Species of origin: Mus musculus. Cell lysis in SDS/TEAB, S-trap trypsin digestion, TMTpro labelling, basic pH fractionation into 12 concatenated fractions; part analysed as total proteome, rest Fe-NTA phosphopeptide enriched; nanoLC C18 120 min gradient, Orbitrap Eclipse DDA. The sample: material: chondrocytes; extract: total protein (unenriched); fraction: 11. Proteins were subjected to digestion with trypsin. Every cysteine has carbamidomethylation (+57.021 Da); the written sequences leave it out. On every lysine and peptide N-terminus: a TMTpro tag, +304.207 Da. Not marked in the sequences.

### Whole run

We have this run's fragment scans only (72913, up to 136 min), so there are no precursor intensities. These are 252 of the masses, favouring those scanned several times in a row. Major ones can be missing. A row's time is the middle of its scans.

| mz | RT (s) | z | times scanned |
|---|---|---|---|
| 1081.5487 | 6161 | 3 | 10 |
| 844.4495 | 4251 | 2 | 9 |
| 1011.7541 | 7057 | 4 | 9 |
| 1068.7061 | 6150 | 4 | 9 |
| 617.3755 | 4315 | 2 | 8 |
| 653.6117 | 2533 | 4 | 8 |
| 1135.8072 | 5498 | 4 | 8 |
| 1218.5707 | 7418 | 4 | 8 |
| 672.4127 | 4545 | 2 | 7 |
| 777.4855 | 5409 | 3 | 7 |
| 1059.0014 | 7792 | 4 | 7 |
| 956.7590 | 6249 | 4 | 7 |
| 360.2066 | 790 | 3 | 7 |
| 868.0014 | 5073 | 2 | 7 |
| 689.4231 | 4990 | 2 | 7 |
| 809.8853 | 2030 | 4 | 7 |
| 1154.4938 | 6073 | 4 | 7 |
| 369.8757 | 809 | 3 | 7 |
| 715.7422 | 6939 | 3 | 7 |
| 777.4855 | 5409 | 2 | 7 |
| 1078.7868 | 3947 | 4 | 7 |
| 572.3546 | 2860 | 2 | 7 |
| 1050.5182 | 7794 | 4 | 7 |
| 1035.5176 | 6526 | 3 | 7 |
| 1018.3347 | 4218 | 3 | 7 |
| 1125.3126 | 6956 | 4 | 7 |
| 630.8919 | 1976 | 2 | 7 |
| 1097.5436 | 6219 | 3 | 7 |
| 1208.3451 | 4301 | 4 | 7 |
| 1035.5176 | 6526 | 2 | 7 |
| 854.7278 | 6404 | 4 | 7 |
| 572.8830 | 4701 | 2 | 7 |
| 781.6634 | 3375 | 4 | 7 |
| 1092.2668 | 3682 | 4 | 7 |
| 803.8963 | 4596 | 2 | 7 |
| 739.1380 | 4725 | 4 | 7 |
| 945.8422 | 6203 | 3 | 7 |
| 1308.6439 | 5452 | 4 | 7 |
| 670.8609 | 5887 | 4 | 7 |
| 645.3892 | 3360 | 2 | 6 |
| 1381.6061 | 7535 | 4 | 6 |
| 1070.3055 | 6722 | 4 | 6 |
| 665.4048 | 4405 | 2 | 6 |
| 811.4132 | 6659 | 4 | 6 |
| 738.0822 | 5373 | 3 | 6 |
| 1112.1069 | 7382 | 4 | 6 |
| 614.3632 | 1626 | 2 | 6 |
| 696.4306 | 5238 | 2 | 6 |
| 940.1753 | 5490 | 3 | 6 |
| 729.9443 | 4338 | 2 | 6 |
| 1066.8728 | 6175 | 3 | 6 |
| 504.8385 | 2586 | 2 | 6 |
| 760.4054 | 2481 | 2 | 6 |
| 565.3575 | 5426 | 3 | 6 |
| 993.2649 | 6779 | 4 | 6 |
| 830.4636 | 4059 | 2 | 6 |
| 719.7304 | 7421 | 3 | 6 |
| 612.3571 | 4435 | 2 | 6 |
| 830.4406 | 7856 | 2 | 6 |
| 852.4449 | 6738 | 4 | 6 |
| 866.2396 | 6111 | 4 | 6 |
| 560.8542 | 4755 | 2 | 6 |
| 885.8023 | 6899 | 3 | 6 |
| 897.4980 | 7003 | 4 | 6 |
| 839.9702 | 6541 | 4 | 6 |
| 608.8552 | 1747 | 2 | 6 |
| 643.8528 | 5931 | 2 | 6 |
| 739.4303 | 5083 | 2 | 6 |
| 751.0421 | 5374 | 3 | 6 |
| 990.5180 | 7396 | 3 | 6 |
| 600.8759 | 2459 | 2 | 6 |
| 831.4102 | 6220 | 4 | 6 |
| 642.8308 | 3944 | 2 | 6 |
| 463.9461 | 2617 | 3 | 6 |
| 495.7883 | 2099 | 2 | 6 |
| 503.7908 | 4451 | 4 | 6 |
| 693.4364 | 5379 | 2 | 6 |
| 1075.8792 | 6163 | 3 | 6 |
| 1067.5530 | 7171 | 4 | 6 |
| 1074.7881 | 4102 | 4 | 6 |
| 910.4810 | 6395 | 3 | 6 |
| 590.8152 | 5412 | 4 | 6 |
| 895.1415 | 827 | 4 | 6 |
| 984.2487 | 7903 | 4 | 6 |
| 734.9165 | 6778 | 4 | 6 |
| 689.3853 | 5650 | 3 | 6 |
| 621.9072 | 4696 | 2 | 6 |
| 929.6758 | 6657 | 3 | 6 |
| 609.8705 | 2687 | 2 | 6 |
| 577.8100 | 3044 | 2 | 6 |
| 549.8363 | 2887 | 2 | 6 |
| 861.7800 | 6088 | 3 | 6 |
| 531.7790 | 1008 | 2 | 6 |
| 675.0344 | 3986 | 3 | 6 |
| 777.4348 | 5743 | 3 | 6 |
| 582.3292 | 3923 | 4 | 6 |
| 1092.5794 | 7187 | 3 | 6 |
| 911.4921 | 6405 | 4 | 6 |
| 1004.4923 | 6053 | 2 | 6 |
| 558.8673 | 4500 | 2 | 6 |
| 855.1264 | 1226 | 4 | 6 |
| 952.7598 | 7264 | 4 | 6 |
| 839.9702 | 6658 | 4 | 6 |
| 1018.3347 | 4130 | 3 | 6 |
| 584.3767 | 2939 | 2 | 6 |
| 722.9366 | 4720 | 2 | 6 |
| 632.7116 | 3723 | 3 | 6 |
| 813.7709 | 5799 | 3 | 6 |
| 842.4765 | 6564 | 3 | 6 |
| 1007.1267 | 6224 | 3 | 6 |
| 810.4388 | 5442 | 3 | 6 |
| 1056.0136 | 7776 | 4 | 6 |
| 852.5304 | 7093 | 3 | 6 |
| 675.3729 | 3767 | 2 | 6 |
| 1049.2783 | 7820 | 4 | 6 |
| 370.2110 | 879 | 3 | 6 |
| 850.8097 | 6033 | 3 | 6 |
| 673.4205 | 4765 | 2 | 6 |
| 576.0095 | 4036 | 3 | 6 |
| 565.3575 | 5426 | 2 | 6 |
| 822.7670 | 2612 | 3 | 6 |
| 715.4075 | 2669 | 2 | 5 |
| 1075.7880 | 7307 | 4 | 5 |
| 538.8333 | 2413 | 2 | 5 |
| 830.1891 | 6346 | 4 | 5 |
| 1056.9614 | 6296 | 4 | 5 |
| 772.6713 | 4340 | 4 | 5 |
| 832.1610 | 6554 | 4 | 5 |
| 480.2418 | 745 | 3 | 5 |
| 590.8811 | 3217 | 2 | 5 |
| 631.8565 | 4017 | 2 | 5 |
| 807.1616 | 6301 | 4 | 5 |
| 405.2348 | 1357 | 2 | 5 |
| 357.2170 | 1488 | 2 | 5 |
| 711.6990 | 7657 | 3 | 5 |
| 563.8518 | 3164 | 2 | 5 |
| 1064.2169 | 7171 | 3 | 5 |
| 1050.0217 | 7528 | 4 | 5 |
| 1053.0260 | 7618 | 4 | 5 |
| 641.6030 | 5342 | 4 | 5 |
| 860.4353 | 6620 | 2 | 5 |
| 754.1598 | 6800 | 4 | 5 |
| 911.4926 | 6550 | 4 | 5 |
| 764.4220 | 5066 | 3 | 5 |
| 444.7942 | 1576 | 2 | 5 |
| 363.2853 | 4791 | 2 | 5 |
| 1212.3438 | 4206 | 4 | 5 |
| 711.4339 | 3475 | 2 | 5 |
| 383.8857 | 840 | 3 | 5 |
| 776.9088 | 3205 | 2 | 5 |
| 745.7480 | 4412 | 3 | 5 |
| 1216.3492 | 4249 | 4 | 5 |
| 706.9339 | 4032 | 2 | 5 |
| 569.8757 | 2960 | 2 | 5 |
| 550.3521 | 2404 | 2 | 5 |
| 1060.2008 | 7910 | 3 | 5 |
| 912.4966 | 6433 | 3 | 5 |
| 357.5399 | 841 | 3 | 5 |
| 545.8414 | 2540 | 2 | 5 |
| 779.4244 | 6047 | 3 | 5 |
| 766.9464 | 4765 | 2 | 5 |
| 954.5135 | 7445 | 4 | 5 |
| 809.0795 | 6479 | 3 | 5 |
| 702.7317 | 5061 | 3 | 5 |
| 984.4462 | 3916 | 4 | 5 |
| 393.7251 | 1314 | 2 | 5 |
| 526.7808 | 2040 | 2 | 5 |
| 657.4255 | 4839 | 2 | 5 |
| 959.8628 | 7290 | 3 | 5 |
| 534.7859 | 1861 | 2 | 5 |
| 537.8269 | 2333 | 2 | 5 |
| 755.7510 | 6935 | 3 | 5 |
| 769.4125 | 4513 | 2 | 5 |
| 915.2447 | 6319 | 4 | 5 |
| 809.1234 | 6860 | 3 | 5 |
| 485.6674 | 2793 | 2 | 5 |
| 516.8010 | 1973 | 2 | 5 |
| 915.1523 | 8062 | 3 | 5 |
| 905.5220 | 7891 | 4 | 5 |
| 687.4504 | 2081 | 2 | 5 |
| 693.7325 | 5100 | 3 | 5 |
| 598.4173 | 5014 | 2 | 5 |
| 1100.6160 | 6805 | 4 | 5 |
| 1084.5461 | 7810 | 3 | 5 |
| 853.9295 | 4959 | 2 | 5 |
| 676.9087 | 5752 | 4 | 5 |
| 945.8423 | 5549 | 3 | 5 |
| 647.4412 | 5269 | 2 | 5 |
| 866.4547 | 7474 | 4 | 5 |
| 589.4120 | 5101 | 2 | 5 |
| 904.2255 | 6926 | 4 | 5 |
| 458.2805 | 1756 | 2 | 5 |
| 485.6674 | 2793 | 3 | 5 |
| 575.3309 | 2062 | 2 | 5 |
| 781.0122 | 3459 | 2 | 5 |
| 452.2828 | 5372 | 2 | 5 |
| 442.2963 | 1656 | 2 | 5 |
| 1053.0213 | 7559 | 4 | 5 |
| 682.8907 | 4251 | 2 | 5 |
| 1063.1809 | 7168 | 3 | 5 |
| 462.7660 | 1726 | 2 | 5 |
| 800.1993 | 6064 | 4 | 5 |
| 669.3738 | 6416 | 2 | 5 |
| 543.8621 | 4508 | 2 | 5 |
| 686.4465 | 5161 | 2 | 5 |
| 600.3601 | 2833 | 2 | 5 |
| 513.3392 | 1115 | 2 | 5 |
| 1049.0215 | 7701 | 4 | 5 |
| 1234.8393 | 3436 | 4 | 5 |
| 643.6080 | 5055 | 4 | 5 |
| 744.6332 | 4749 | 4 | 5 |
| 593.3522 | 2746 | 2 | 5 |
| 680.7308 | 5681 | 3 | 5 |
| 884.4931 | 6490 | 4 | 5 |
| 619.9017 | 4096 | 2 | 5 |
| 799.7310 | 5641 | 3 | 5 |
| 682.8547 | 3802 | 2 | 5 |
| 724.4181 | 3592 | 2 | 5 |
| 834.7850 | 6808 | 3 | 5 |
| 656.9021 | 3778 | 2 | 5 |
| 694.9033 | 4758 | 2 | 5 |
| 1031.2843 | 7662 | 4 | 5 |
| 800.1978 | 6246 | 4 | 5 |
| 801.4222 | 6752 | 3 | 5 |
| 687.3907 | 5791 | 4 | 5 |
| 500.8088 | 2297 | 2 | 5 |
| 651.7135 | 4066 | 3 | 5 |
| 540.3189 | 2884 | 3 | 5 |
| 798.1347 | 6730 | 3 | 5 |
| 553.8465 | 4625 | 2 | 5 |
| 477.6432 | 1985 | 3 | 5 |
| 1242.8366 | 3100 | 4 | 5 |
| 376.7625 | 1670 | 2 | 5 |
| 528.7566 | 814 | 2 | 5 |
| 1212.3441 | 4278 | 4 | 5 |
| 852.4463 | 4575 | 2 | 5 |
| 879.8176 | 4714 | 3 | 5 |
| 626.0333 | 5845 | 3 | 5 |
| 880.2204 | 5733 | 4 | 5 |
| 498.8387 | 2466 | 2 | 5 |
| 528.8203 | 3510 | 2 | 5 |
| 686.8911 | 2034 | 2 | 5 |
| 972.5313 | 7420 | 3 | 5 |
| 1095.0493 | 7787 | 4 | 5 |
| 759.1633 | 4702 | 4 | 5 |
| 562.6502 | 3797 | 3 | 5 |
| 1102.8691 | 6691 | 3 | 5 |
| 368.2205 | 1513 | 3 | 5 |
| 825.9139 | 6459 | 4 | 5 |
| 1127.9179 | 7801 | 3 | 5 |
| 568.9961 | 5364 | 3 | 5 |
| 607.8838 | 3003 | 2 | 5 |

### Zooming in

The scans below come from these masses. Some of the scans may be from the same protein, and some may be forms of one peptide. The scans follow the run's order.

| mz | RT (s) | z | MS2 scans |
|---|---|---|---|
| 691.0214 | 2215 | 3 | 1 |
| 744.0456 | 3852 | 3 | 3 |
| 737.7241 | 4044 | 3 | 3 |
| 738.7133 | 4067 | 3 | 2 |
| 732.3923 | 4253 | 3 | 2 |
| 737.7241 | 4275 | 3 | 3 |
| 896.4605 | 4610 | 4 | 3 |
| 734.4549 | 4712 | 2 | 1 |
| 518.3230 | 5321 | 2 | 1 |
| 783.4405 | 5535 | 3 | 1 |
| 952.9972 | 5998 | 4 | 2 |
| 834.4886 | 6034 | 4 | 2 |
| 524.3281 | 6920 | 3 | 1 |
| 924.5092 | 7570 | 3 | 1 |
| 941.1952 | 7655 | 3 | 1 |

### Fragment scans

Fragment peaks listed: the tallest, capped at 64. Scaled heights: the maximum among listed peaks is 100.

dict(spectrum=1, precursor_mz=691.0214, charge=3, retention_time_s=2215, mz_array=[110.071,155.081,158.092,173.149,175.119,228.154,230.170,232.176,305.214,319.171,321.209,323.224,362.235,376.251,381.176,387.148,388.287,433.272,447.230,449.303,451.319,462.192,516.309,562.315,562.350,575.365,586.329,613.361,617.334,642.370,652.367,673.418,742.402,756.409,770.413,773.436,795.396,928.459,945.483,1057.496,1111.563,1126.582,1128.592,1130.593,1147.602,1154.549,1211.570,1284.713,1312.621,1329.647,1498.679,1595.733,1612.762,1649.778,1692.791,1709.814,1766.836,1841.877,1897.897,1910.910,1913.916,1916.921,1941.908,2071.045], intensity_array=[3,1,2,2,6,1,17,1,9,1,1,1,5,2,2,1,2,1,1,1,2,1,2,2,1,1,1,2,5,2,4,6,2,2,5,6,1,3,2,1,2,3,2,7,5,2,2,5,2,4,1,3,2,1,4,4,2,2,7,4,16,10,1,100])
Interpretation: GPPGETGPEGDRGIQGSR
Conf.: firm, 99%
Ion assignments: 158.09 = y1-NH3 | 175.12 = y1 | 305.21 = whole tag | 319.17 = y3 | 362.24 = b1 | 381.18 = internal PPGE | 447.23 = y4 | 613.36 = b4 | 617.33 = y6 | 742.40 = b5 | 756.41 = y7-NH3 | 773.44 = y7 | 928.46 = y9-NH3 | 945.48 = y9 | 1057.50 = y10-NH3 | 1154.55 = y11-NH3 | 1211.57 = y12-NH3 | 1312.62 = y13-NH3 | 1329.65 = y13 | 1498.68 = y15-NH3 | 1595.73 = y16-NH3 | 1612.76 = y16 | 1692.79 = y17-NH3 | 1709.81 = y17 | 2071.05 = precursor

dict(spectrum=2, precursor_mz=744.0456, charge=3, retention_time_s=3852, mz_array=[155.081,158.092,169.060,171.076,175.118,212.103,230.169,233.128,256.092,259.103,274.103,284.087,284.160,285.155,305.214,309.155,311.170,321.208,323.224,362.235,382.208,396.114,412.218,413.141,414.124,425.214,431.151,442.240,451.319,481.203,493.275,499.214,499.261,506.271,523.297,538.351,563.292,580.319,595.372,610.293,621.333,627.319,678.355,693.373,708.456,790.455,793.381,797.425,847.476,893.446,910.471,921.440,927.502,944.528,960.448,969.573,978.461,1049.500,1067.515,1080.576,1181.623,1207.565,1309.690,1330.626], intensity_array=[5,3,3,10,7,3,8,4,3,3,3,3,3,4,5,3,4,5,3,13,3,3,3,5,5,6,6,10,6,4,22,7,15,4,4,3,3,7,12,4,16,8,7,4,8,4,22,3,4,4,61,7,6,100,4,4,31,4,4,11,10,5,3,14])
Interpretation: GMQGDQGATGLP(ox)GIQGPP(ox)GR
Conf.: fair, 70%
Ion assignments: 155.08 = internal GP | 158.09 = y1-NH3 | 171.08 = internal P(ox)G | 175.12 = y1 | 284.16 = internal GLP(ox) | 305.21 = whole tag | 362.24 = b1 | 412.22 = internal P(ox)GIQ | 425.21 = y4-NH3 | 442.24 = y4 | 493.28 = b2 | 499.26 = y5 | 610.29 = y6-NH3 | 621.33 = b3 | 627.32 = y6 | 678.36 = b4 | 793.38 = b5 | 797.43 = y8 | 893.45 = y9-NH3 | 910.47 = y9 | 921.44 = b6 | 960.45 = b7-H2O | 978.46 = b7 | 1049.50 = b8 | 1080.58 = y11 | 1181.62 = y12 | 1207.57 = b10 | 1309.69 = y14

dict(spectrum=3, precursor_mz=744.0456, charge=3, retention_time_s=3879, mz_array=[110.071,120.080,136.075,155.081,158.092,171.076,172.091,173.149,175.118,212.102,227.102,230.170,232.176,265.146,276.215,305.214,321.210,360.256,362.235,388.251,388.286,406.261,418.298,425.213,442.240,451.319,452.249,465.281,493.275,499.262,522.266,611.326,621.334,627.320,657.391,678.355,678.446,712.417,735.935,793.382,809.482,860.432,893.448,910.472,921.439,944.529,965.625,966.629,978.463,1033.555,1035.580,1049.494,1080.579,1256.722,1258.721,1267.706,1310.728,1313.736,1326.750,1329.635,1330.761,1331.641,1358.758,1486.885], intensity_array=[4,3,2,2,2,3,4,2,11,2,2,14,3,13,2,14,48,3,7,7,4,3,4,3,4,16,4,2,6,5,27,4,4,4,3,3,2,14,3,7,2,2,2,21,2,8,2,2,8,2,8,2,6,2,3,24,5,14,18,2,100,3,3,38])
Interpretation: GMQGDQGATGLP(ox)GIQGPP(ox)GR
Conf.: fair, 70%
Ion assignments: 158.09 = y1-NH3 | 175.12 = y1 | 305.21 = whole tag | 362.24 = b1 | 425.21 = y4-NH3 | 442.24 = y4 | 465.28 = a2 | 493.28 = b2 | 499.26 = y5 | 621.33 = b3 | 627.32 = y6 | 678.36 = b4 | 793.38 = b5 | 893.45 = y9-NH3 | 910.47 = y9 | 921.44 = b6 | 978.46 = b7 | 1049.49 = b8 | 1080.58 = y11

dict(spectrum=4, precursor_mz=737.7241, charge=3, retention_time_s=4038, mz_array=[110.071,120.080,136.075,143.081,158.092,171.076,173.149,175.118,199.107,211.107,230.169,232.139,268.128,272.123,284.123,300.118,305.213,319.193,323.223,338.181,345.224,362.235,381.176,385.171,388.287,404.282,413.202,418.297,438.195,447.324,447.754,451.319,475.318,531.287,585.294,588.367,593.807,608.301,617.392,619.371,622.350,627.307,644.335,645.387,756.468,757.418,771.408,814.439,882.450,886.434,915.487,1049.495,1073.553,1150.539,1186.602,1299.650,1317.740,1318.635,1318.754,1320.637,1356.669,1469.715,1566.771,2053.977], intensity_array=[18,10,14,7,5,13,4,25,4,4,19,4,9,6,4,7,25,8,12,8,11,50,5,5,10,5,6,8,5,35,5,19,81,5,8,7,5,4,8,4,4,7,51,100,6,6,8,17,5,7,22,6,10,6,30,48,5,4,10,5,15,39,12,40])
Interpretation: GIP(ox)GPP(ox)GP(ox)P(ox)GTTGLP(ox)GELGR
Conf.: good, 85%
Ion assignments: 143.08 = internal P(ox)G-CO | 158.09 = y1-NH3 | 171.08 = internal P(ox)G | 175.12 = y1 | 211.11 = internal PP(ox) | 232.14 = y2 | 268.13 = internal P(ox)GP | 272.12 = internal P(ox)GT | 284.12 = internal P(ox)GP(ox) | 300.12 = internal P(ox)GE | 305.21 = whole tag | 345.22 = y3 | 362.24 = b1 | 381.18 = internal P(ox)GPP(ox) | 385.17 = internal P(ox)P(ox)GT | 413.20 = internal LP(ox)GE | 438.20 = internal P(ox)GPP(ox)G | 447.32 = a2 | 475.32 = b2 | 531.29 = y5 | 585.29 = y12-NH3++ | 588.37 = b3 | 593.81 = y12++ | 617.39 = a4 | 627.31 = y6-NH3 | 644.34 = y6 | 645.39 = b4 | 757.42 = y7 | 814.44 = y8 | 915.49 = y9 | 1073.55 = y11 | 1186.60 = y12 | 1299.65 = y13 | 1356.67 = y14 | 1469.72 = y15 | 1566.77 = y16

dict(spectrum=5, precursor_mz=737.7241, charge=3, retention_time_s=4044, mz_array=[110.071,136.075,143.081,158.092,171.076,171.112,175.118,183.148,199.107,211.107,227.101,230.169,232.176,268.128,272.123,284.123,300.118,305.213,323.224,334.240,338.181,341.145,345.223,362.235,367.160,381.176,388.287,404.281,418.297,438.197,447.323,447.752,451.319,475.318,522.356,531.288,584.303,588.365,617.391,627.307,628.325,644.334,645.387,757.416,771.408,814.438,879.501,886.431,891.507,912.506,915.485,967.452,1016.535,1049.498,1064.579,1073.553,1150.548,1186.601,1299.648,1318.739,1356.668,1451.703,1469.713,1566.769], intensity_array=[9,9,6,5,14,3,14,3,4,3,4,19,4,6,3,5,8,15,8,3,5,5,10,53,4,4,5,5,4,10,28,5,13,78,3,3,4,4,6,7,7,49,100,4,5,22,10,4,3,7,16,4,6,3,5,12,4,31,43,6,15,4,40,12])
The same precursor as scan 4 and at about the same time. Recurring here: scan 4's y8, y9, y11, y12, y13, y14, y15 and y16.
Interpretation: GIP(ox)GPP(ox)GP(ox)P(ox)GTTGLP(ox)GELGR
Conf.: good, 90%
Ion assignments: 143.08 = internal P(ox)G-CO | 158.09 = y1-NH3 | 171.08 = internal P(ox)G | 171.11 = internal GL | 175.12 = y1 | 199.11 = internal P(ox)P(ox)-CO | 211.11 = internal PP(ox) | 227.10 = internal P(ox)P(ox) | 268.13 = internal P(ox)GP | 272.12 = internal P(ox)GT | 284.12 = internal P(ox)GP(ox) | 300.12 = internal P(ox)GE | 305.21 = whole tag | 334.24 = a1 | 341.15 = internal GP(ox)P(ox)G | 345.22 = y3 | 362.24 = b1 | 381.18 = internal P(ox)GPP(ox) | 438.20 = internal P(ox)GPP(ox)G | 447.32 = a2 | 475.32 = b2 | 531.29 = y5 | 588.37 = b3 | 617.39 = a4 | 627.31 = y6-NH3 | 644.33 = y6 | 645.39 = b4 | 757.42 = y7 | 814.44 = y8 | 912.51 = b7 | 915.49 = y9 | 1016.54 = y10 | 1073.55 = y11 | 1186.60 = y12 | 1299.65 = y13 | 1356.67 = y14 | 1451.70 = y15-H2O | 1469.71 = y15 | 1566.77 = y16

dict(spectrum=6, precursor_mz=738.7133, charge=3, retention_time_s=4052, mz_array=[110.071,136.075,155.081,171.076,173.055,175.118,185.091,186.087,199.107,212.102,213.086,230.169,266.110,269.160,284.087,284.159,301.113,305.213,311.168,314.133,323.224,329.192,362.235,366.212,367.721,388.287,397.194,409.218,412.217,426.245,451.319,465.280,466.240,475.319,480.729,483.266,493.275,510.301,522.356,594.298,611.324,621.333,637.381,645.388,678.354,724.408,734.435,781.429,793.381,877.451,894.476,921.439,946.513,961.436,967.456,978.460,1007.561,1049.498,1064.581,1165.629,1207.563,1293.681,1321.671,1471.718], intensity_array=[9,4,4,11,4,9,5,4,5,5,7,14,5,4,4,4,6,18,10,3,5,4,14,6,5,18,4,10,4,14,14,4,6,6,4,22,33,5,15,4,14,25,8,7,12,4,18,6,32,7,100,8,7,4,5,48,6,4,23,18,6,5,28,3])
Interpretation: GMQGDQGATGLP(ox)GIQGPPGR
Conf.: firm, 99%
Ion assignments: 155.08 = internal GP | 171.08 = internal P(ox)G | 173.06 = internal GD | 175.12 = y1 | 186.09 = internal QG | 284.16 = internal GLP(ox) | 301.11 = internal QGD | 305.21 = whole tag | 329.19 = y3 | 362.24 = b1 | 409.22 = y4-NH3 | 412.22 = internal P(ox)GIQ | 426.25 = y4 | 465.28 = a2 | 466.24 = y5-NH3 | 483.27 = y5 | 493.28 = b2 | 594.30 = y6-NH3 | 611.32 = y6 | 621.33 = b3 | 678.35 = b4 | 724.41 = y7 | 781.43 = y8 | 793.38 = b5 | 877.45 = y9-NH3 | 894.48 = y9 | 921.44 = b6 | 961.44 = b7-NH3 | 978.46 = b7 | 1007.56 = y10 | 1049.50 = b8 | 1064.58 = y11 | 1165.63 = y12 | 1207.56 = b10 | 1293.68 = y14

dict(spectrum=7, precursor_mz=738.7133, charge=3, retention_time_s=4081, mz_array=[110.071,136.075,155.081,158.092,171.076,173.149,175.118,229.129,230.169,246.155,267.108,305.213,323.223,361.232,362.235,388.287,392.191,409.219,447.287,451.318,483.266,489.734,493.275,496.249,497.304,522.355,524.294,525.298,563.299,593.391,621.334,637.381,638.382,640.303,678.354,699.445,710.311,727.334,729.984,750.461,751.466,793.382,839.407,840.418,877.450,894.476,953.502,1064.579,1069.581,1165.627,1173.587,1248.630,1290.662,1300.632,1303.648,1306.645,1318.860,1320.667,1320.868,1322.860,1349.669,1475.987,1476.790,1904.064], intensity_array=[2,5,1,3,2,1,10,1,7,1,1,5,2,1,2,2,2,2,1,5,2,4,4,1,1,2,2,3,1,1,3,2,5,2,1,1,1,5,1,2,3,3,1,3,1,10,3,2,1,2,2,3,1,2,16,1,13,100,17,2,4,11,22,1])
The same precursor as scan 6 and at about the same time. The peaks in common include that scan's b3, b4, b5, y1, y5, y9, y11 and y12.
Interpretation: GMQGDQGATGLP(ox)GIQGPPGR
Conf.: fair, 70%
Ion assignments: 155.08 = internal GP | 158.09 = y1-NH3 | 171.08 = internal P(ox)G | 175.12 = y1 | 305.21 = whole tag | 362.24 = b1 | 409.22 = y4-NH3 | 483.27 = y5 | 493.28 = b2 | 621.33 = b3 | 678.35 = b4 | 793.38 = b5 | 877.45 = y9-NH3 | 894.48 = y9 | 1064.58 = y11 | 1165.63 = y12

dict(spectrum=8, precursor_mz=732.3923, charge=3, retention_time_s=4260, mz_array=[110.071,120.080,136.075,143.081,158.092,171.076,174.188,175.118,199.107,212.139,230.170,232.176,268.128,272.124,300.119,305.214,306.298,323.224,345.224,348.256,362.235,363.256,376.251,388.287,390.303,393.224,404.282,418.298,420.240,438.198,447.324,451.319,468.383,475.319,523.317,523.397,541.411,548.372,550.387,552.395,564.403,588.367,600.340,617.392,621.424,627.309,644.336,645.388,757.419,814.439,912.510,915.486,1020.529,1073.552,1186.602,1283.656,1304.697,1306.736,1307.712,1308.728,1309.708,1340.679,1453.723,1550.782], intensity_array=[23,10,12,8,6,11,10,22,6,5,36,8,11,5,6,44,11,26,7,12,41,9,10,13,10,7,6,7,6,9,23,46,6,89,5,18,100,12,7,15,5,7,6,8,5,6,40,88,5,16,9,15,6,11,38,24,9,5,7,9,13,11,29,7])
Relative to scan 4, the neutral mass is about 16.00 Da lighter. Recurring here: scan 4's y1, y3, y6, y7, y8, y9, y11 and y12. Moved by the same mass: that scan's y13 to 1283.66, y14 to 1340.68, y15 to 1453.72, y16 to 1550.78.
Interpretation: GIP(ox)GPP(ox)GPP(ox)GTTGLP(ox)GELGR
Conf.: fair, 75%
Ion assignments: 143.08 = internal P(ox)G-CO | 158.09 = y1-NH3 | 171.08 = internal P(ox)G | 175.12 = y1 | 268.13 = internal P(ox)GP | 272.12 = internal P(ox)GT | 300.12 = internal P(ox)GE | 305.21 = whole tag | 345.22 = y3 | 362.24 = b1 | 438.20 = internal P(ox)GPP(ox)G | 447.32 = a2 | 475.32 = b2 | 588.37 = b3 | 617.39 = a4 | 627.31 = y6-NH3 | 644.34 = y6 | 645.39 = b4 | 757.42 = y7 | 814.44 = y8 | 912.51 = b7 | 915.49 = y9 | 1073.55 = y11 | 1186.60 = y12 | 1283.66 = y13 | 1340.68 = y14 | 1453.72 = y15 | 1550.78 = y16

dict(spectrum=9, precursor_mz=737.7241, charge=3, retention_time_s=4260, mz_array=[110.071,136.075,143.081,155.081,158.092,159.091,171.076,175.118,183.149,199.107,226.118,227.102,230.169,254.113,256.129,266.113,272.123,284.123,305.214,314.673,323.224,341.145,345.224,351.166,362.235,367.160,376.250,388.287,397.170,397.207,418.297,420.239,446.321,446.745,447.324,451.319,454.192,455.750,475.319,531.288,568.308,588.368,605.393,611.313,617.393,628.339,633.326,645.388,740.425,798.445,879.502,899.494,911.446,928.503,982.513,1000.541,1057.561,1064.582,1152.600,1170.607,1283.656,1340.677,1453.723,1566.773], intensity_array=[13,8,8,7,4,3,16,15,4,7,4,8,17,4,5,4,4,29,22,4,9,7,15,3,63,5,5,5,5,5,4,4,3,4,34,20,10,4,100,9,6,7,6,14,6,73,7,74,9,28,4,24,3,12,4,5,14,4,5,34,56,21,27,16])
The same precursor as scan 4, but 4 min later. A modification may sit on another residue here, which would move the fragments between the two sites. Recurring here: that scan's b1, b2, b3, b4, y1, y3, y5 and y16.
Interpretation: GIP(ox)GP(ox)P(ox)GP(ox)P(ox)GTTGLPGELGR
Conf.: good, 90%
Ion assignments: 143.08 = internal P(ox)G-CO | 155.08 = internal PG | 158.09 = y1-NH3 | 171.08 = internal P(ox)G | 175.12 = y1 | 199.11 = internal P(ox)P(ox)-CO | 227.10 = internal P(ox)P(ox) | 254.11 = internal P(ox)GT-H2O | 272.12 = internal P(ox)GT | 284.12 = internal P(ox)GP(ox) | 305.21 = whole tag | 314.67 = y6++ | 341.15 = internal GP(ox)P(ox)G | 345.22 = y3 | 362.24 = b1 | 397.17 = internal P(ox)GP(ox)P(ox) | 397.21 = internal IP(ox)GP(ox) | 447.32 = a2 | 454.19 = internal P(ox)GP(ox)P(ox)G | 475.32 = b2 | 531.29 = y5 | 588.37 = b3 | 611.31 = y6-NH3 | 617.39 = a4 | 628.34 = y6 | 633.33 = y13-H2O++ | 645.39 = b4 | 740.43 = b5-H2O | 798.45 = y8 | 899.49 = y9 | 928.50 = b7 | 1000.54 = y10 | 1057.56 = y11 | 1152.60 = y12-H2O | 1170.61 = y12 | 1283.66 = y13 | 1340.68 = y14 | 1453.72 = y15 | 1566.77 = y16

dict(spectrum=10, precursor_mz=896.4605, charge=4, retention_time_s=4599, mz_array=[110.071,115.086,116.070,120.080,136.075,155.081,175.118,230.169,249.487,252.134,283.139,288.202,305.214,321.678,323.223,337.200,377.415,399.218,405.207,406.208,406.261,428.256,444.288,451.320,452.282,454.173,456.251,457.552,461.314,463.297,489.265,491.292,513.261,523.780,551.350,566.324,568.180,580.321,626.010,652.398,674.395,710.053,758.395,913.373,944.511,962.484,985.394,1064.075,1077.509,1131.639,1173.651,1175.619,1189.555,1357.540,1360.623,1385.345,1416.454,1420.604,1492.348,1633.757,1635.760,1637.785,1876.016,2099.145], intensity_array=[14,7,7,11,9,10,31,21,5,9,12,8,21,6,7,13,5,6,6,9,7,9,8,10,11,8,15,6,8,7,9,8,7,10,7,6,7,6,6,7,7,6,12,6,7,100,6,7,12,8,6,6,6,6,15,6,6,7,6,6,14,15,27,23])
Interpretation: RPDTGASGLPGRPGPPGPPGPPGEN(deam)GFPGQMGIR
Conf.: good, 90%
Ion assignments: 120.08 = imm(F) | 175.12 = y1 | 252.13 = internal PGP | 283.14 = internal PGQ | 288.20 = y2 | 305.21 = whole tag | 337.20 = b3++ | 406.21 = internal PGPPG | 461.31 = b1 | 523.78 = b8++ | 580.32 = b9++ | 758.40 = y7 | 962.48 = y9 | 1077.51 = y10 | 1360.62 = y13

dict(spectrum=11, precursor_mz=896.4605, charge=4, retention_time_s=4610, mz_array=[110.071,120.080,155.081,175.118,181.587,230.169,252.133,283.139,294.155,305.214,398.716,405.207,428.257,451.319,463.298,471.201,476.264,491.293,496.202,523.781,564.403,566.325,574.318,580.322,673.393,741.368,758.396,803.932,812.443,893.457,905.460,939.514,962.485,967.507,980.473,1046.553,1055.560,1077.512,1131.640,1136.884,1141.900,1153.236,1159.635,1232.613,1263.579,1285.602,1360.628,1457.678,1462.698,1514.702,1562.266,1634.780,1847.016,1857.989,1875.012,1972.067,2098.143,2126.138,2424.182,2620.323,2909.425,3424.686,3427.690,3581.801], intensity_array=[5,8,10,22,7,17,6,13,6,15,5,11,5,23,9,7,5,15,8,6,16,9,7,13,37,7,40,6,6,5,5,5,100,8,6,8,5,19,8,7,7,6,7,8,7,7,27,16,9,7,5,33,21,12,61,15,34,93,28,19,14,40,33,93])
Same precursor as scan 10 and at about the same time. The peaks in common include that scan's b8++, b9++, y1, y7, y9, y10 and y13.
Interpretation: RPDTGASGLPGRPGPPGPPGPPGEN(deam)GFPGQMGIR
Conf.: firm, 99%
Ion assignments: 120.08 = imm(F) | 155.08 = internal PG | 175.12 = y1 | 252.13 = internal PGP | 283.14 = internal PGQ | 305.21 = whole tag | 471.20 = internal PGQMG | 476.26 = y4 | 496.20 = internal PPGEN(deam) | 523.78 = b8++ | 574.32 = b15+++ | 580.32 = b9++ | 673.39 = b3 | 741.37 = y7-NH3 | 758.40 = y7 | 803.93 = b14-NH3++ | 812.44 = b14++ | 893.46 = b26+++ | 905.46 = y8 | 962.49 = y9 | 980.47 = y20++ | 1046.55 = b8 | 1077.51 = y10 | 1131.64 = a9 | 1159.64 = b9 | 1263.58 = y12 | 1360.63 = y13 | 1457.68 = y14 | 1514.70 = y15 | 1847.02 = a17 | 1857.99 = b17-NH3 | 1875.01 = b17 | 1972.07 = b18 | 2098.14 = a20 | 2126.14 = b20 | 2424.18 = y25

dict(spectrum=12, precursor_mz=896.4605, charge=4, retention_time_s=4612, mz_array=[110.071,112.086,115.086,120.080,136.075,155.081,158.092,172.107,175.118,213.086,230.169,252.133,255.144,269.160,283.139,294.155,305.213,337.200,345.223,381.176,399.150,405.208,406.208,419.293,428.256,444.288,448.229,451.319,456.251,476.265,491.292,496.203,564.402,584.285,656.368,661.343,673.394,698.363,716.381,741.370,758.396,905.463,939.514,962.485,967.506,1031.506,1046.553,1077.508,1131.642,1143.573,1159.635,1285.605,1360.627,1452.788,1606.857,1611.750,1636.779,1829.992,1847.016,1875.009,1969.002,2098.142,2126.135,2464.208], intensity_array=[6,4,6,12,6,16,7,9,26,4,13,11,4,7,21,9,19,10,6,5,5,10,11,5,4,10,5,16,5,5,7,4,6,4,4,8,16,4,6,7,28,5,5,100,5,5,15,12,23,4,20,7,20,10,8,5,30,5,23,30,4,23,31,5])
Same precursor as scan 10 and at about the same time. Recurring here: that scan's b3++, y1, y7, y9, y10 and y13.
Interpretation: RPDTGASGLPGRPGPPGPPGPPGEN(deam)GFPGQMGIR
Conf.: good, 90%
Ion assignments: 112.09 = imm(R-NH3) | 120.08 = imm(F) | 155.08 = internal PG | 158.09 = y1-NH3 | 175.12 = y1 | 213.09 = internal PD | 252.13 = internal PGP | 283.14 = internal PGQ | 305.21 = whole tag | 337.20 = b3++ | 345.22 = y3 | 381.18 = internal PPGE | 399.15 = internal PGEN(deam) | 406.21 = internal PGPPG | 476.27 = y4 | 496.20 = internal PPGEN(deam) | 584.29 = internal PGQMGI | 656.37 = b3-NH3 | 661.34 = y6 | 673.39 = b3 | 741.37 = y7-NH3 | 758.40 = y7 | 905.46 = y8 | 962.49 = y9 | 1046.55 = b8 | 1077.51 = y10 | 1131.64 = a9 | 1159.64 = b9 | 1360.63 = y13 | 1452.79 = b12-NH3 | 1606.86 = b14-NH3 | 1611.75 = y16 | 1847.02 = a17 | 1875.01 = b17 | 2098.14 = a20 | 2126.14 = b20

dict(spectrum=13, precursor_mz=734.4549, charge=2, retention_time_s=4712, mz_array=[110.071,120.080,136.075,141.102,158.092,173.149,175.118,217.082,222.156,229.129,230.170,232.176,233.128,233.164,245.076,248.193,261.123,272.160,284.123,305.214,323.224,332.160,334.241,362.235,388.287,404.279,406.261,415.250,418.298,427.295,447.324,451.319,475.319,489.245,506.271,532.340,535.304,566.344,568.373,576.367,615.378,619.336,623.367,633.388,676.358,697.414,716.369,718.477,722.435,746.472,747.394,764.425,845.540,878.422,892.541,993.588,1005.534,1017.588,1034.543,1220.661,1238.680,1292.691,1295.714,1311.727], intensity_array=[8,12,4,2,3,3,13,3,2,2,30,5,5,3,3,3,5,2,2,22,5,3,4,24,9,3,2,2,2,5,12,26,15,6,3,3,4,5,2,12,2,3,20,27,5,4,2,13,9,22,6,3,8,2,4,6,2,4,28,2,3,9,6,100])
Interpretation: GITGIVGDK
Conf.: firm, 99%
Ion assignments: 272.16 = internal ITG | 305.21 = whole tag | 334.24 = a1 | 362.24 = b1 | 447.32 = a2 | 451.32 = y1 | 475.32 = b2 | 566.34 = y2 | 576.37 = b3 | 615.38 = b4-H2O | 623.37 = y3 | 633.39 = b4 | 718.48 = a5 | 722.44 = y4 | 746.47 = b5 | 845.54 = b6 | 892.54 = y6 | 993.59 = y7 | 1017.59 = b8

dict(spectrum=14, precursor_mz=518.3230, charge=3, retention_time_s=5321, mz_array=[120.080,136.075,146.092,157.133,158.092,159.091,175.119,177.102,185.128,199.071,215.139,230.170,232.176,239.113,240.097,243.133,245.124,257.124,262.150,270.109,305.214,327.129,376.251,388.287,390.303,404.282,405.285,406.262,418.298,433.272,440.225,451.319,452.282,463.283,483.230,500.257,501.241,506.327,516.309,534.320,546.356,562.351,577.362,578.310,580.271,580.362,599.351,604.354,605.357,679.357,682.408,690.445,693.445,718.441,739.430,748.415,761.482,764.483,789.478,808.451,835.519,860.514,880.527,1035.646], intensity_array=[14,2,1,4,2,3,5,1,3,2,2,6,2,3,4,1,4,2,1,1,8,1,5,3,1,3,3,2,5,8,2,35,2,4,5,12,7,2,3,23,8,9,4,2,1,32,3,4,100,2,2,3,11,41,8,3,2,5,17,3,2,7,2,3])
Interpretation: ASAALAALEK
Conf.: firm, 99%
Ion assignments: 157.13 = internal AL-CO | 185.13 = internal AL | 215.14 = internal LE-CO | 243.13 = internal LE | 305.21 = whole tag | 376.25 = b1 | 451.32 = y1 | 463.28 = b2 | 506.33 = a3 | 516.31 = b3-H2O | 534.32 = b3 | 562.35 = y2-H2O | 577.36 = a4 | 580.36 = y2 | 605.36 = b4 | 690.45 = a5 | 693.45 = y3 | 718.44 = b5 | 761.48 = a6 | 764.48 = y4 | 789.48 = b6 | 835.52 = y5 | 860.51 = b7

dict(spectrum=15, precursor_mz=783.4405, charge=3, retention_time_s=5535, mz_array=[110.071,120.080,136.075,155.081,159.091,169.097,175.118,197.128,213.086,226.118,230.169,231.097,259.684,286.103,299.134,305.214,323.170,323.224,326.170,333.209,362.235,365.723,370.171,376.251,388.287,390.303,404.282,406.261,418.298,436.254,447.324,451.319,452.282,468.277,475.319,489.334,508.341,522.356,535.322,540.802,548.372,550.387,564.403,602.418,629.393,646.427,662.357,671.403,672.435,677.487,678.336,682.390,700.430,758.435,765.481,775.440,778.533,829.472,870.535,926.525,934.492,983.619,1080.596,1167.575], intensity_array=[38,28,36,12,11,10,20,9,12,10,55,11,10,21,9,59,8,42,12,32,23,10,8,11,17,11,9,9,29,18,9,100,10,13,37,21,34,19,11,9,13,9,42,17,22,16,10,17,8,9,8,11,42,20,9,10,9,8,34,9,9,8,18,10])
Interpretation: GLPGAIGLP(ox)GDPGPASYGK
Conf.: fair, 70%
Ion assignments: 136.08 = imm(Y) | 226.12 = internal PGA | 286.10 = internal P(ox)GD | 305.21 = whole tag | 323.17 = internal PGPA | 362.24 = b1 | 447.32 = a2 | 451.32 = y1 | 475.32 = b2 | 508.34 = y2 | 540.80 = y8++ | 629.39 = b4 | 671.40 = y3 | 672.44 = a5 | 700.43 = b5 | 758.44 = y4 | 829.47 = y5 | 870.54 = b7 | 926.53 = y6 | 983.62 = b8 | 1080.60 = y8

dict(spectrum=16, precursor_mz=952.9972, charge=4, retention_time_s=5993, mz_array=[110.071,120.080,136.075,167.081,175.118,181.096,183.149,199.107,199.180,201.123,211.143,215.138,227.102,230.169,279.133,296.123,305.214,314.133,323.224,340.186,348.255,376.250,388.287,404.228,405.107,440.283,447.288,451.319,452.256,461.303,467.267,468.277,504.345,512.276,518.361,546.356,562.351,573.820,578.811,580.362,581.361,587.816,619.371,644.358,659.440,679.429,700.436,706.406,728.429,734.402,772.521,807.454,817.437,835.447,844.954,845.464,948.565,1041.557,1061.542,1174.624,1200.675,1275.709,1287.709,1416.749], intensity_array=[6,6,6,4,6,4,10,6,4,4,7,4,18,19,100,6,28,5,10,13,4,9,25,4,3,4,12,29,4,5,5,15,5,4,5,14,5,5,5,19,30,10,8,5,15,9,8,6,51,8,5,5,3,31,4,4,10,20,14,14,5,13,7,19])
Interpretation: YLFPSEVELDCEDEAKPETPTAVEK
Conf.: good, 90%
Ion assignments: 120.08 = imm(F) | 136.08 = imm(Y) | 296.12 = internal PSE-H2O | 305.21 = whole tag | 314.13 = internal PSE | 405.11 = internal DCE | 440.28 = a1 | 451.32 = y1 | 468.28 = b1 | 562.35 = y2-H2O | 580.36 = y2 | 581.36 = b2 | 679.43 = y3 | 700.44 = a3 | 728.43 = b3 | 948.57 = y6 | 1041.56 = b6 | 1275.71 = y9

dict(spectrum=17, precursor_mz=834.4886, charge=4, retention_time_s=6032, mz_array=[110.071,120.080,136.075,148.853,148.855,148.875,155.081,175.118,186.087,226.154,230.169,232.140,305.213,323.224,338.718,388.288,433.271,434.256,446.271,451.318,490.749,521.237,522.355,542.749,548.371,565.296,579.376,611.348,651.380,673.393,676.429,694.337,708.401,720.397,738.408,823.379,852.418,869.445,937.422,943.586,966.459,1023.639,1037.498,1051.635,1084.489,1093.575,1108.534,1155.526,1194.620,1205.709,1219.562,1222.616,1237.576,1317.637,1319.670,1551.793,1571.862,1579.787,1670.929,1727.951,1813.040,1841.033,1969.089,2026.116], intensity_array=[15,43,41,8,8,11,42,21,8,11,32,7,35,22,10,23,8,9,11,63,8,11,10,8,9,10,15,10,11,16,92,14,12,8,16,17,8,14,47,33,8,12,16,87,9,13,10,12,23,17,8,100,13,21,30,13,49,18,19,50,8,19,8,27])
Interpretation: GEAGKPGPPGDVGLQGLPGVPGIPGAK
Conf.: firm, 98%
Ion assignments: 305.21 = whole tag | 338.72 = y4++ | 451.32 = y1 | 521.24 = internal PGPPGD | 522.36 = y2 | 579.38 = y3 | 676.43 = y4 | 943.59 = y7 | 1023.64 = a5 | 1051.64 = b5 | 1205.71 = b7 | 1571.86 = b11 | 1670.93 = b12 | 1727.95 = b13 | 1813.04 = a14 | 1841.03 = b14 | 1969.09 = b15 | 2026.12 = b16

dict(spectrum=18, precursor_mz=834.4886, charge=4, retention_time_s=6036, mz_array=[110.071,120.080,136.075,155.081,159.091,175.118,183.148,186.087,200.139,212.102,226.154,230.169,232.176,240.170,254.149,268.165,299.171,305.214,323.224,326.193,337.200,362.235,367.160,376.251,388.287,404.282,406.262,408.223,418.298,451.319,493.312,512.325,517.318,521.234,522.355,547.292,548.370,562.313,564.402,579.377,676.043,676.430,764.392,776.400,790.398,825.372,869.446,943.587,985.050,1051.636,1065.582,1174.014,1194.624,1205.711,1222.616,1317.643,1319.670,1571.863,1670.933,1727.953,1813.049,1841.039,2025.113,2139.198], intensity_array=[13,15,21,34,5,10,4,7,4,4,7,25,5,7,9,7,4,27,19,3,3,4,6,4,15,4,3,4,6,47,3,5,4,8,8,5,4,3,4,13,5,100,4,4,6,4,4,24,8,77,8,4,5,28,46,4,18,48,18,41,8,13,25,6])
Same precursor as scan 17 and at about the same time. Shared peaks include that scan's b12, b13, b14, y1, y2, y3, y4 and y7.
Interpretation: GEAGKPGPPGDVGLQGLPGVPGIPGAK
Conf.: firm, 99%
Ion assignments: 155.08 = internal PG | 186.09 = internal QG | 254.15 = internal PGV | 268.17 = internal GLP | 299.17 = internal GLQ | 305.21 = whole tag | 362.24 = b1 | 367.16 = internal PPGD | 408.22 = internal PGVPG | 451.32 = y1 | 517.32 = b5-H2O++ | 521.23 = internal PGPPGD | 522.36 = y2 | 562.31 = b3 | 579.38 = y3 | 676.43 = y4 | 943.59 = y7 | 985.05 = b15++ | 1051.64 = b5 | 1205.71 = b7 | 1571.86 = b11 | 1670.93 = b12 | 1727.95 = b13 | 1813.05 = a14 | 1841.04 = b14 | 2139.20 = b17

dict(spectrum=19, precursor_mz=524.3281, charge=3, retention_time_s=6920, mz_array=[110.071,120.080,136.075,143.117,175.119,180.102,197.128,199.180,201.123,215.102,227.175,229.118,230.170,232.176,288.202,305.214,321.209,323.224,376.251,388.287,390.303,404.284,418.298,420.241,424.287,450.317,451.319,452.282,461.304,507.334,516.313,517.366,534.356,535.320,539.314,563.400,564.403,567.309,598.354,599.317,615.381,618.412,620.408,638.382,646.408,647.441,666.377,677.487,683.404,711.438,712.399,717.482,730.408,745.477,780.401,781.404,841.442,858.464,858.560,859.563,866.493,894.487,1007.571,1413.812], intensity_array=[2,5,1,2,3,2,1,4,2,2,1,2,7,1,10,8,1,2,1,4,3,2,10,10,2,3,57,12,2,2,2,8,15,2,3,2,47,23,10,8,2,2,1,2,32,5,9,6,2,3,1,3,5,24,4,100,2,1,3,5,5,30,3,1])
Interpretation: DFVDLIIK
Conf.: firm, 99%
Ion assignments: 120.08 = imm(F) | 199.18 = internal LI-CO | 201.12 = internal DL-CO | 215.10 = internal VD | 227.18 = internal LI | 229.12 = internal DL | 305.21 = whole tag | 420.24 = b1 | 451.32 = y1 | 539.31 = a2 | 564.40 = y2 | 567.31 = b2 | 638.38 = a3 | 666.38 = b3 | 677.49 = y3 | 781.40 = b4 | 866.49 = a5 | 894.49 = b5 | 1007.57 = b6

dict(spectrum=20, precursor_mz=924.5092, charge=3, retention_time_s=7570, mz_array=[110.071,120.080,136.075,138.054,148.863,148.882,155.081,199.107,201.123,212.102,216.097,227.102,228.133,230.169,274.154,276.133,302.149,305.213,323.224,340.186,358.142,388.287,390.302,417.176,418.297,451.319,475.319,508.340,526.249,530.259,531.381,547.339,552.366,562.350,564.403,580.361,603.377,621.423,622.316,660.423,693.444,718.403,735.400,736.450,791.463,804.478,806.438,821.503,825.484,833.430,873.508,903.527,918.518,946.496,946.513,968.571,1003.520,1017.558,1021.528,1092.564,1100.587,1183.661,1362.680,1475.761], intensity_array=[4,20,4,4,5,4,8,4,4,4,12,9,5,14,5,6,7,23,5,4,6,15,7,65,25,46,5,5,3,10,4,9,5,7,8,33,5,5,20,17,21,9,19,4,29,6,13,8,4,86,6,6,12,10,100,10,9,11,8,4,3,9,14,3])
Interpretation: IGQDDLPGFDLISQFQIEK
Conf.: firm, 99%
Ion assignments: 120.08 = imm(F) | 155.08 = internal PG | 201.12 = internal IS | 216.10 = internal SQ | 276.13 = internal QF | 302.15 = internal PGF | 305.21 = whole tag | 390.30 = a1 | 417.18 = internal PGFD | 418.30 = b1 | 451.32 = y1 | 475.32 = b2 | 530.26 = internal PGFDL | 562.35 = y2-H2O | 580.36 = y2 | 603.38 = b3 | 693.44 = y3 | 718.40 = b4 | 804.48 = y4-NH3 | 821.50 = y4 | 833.43 = b5 | 918.52 = a6 | 946.51 = b6 | 968.57 = y5 | 1100.59 = b8 | 1183.66 = y7 | 1362.68 = b10 | 1475.76 = b11

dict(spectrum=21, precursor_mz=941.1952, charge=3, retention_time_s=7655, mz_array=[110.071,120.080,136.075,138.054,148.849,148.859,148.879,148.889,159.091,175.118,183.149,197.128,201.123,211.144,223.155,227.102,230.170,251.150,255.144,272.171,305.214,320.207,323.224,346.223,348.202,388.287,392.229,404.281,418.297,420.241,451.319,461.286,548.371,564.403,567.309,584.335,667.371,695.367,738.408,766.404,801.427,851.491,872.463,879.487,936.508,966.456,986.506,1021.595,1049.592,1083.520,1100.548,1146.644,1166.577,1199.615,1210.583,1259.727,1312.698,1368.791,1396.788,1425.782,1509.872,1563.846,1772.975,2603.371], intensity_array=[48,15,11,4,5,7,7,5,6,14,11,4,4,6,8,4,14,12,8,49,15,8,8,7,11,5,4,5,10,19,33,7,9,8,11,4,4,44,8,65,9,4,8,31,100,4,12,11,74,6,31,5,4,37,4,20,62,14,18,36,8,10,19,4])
Interpretation: DFQALGLPLHLLVNNAGVMLEPR
Conf.: firm, 99%
Ion assignments: 110.07 = imm(H) | 120.08 = imm(F) | 175.12 = y1 | 183.15 = internal LP-CO | 211.14 = internal LP | 223.16 = internal LH-CO | 227.10 = internal EP | 251.15 = internal LH | 255.14 = y2-NH3 | 272.17 = y2 | 305.21 = whole tag | 348.20 = internal PLH | 420.24 = b1 | 461.29 = internal LPLH | 567.31 = b2 | 667.37 = a3 | 695.37 = b3 | 738.41 = a4 | 766.40 = b4 | 801.43 = y7 | 851.49 = a5 | 872.46 = y8 | 879.49 = b5 | 936.51 = b6 | 986.51 = y9 | 1021.60 = a7 | 1049.59 = b7 | 1083.52 = y10-NH3 | 1100.55 = y10 | 1146.64 = b8 | 1199.62 = y11 | 1259.73 = b9 | 1312.70 = y12 | 1368.79 = a10 | 1396.79 = b10 | 1425.78 = y13 | 1509.87 = b11 | 1772.98 = y16

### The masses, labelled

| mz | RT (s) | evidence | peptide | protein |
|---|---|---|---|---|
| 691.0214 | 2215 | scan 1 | GPPGETGPEGDRGIQGSR | a variant or close relative of Col9a1 |
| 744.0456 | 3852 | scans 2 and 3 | GMQGDQGATGLP(ox)GIQGPP(ox)GR (uncertain) | a variant or close relative of Col9a1, if the peptide is right |
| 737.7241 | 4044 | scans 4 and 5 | GIP(ox)GPP(ox)GP(ox)P(ox)GTTGLP(ox)GELGR | Col9a1 |
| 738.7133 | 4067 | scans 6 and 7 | GMQGDQGATGLP(ox)GIQGPPGR | a variant or close relative of Col9a1 |
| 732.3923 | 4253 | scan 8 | GIP(ox)GPP(ox)GPP(ox)GTTGLP(ox)GELGR (uncertain) | Col9a1, if the peptide is right |
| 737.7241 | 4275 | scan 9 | GIP(ox)GP(ox)P(ox)GP(ox)P(ox)GTTGLPGELGR | Col9a1 |
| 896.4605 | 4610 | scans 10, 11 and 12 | RPDTGASGLPGRPGPPGPPGPPGEN(deam)GFPGQMGIR | Col9a1 |
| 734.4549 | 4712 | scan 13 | GITGIVGDK | Col9a1 |
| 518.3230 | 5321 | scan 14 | ASAALAALEK | Strbp |
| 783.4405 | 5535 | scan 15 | GLPGAIGLP(ox)GDPGPASYGK (uncertain) | Col9a1, if the peptide is right |
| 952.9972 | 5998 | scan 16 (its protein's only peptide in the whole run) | YLFPSEVELDCEDEAKPETPTAVEK | Tmem128 (rests on one peptide) |
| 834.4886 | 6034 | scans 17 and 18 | GEAGKPGPPGDVGLQGLPGVPGIPGAK | Col9a1 |
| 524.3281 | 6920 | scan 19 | DFVDLIIK | Ppp6r3 |
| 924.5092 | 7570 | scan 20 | IGQDDLPGFDLISQFQIEK | Col9a1 |
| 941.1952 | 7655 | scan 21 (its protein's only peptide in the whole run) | DFQALGLPLHLLVNNAGVMLEPR | Dhrsx (rests on one peptide) |

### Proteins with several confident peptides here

- Scans 1, 4, 5, 6, 9, 10, 11, 12, 13, 17, 18 and 20: 7 peptides of Collagen alpha-1(IX) chain (Col9a1, Q05722) or of its close relatives. Scans 2, 3, 7, 8 and 15 may belong here too.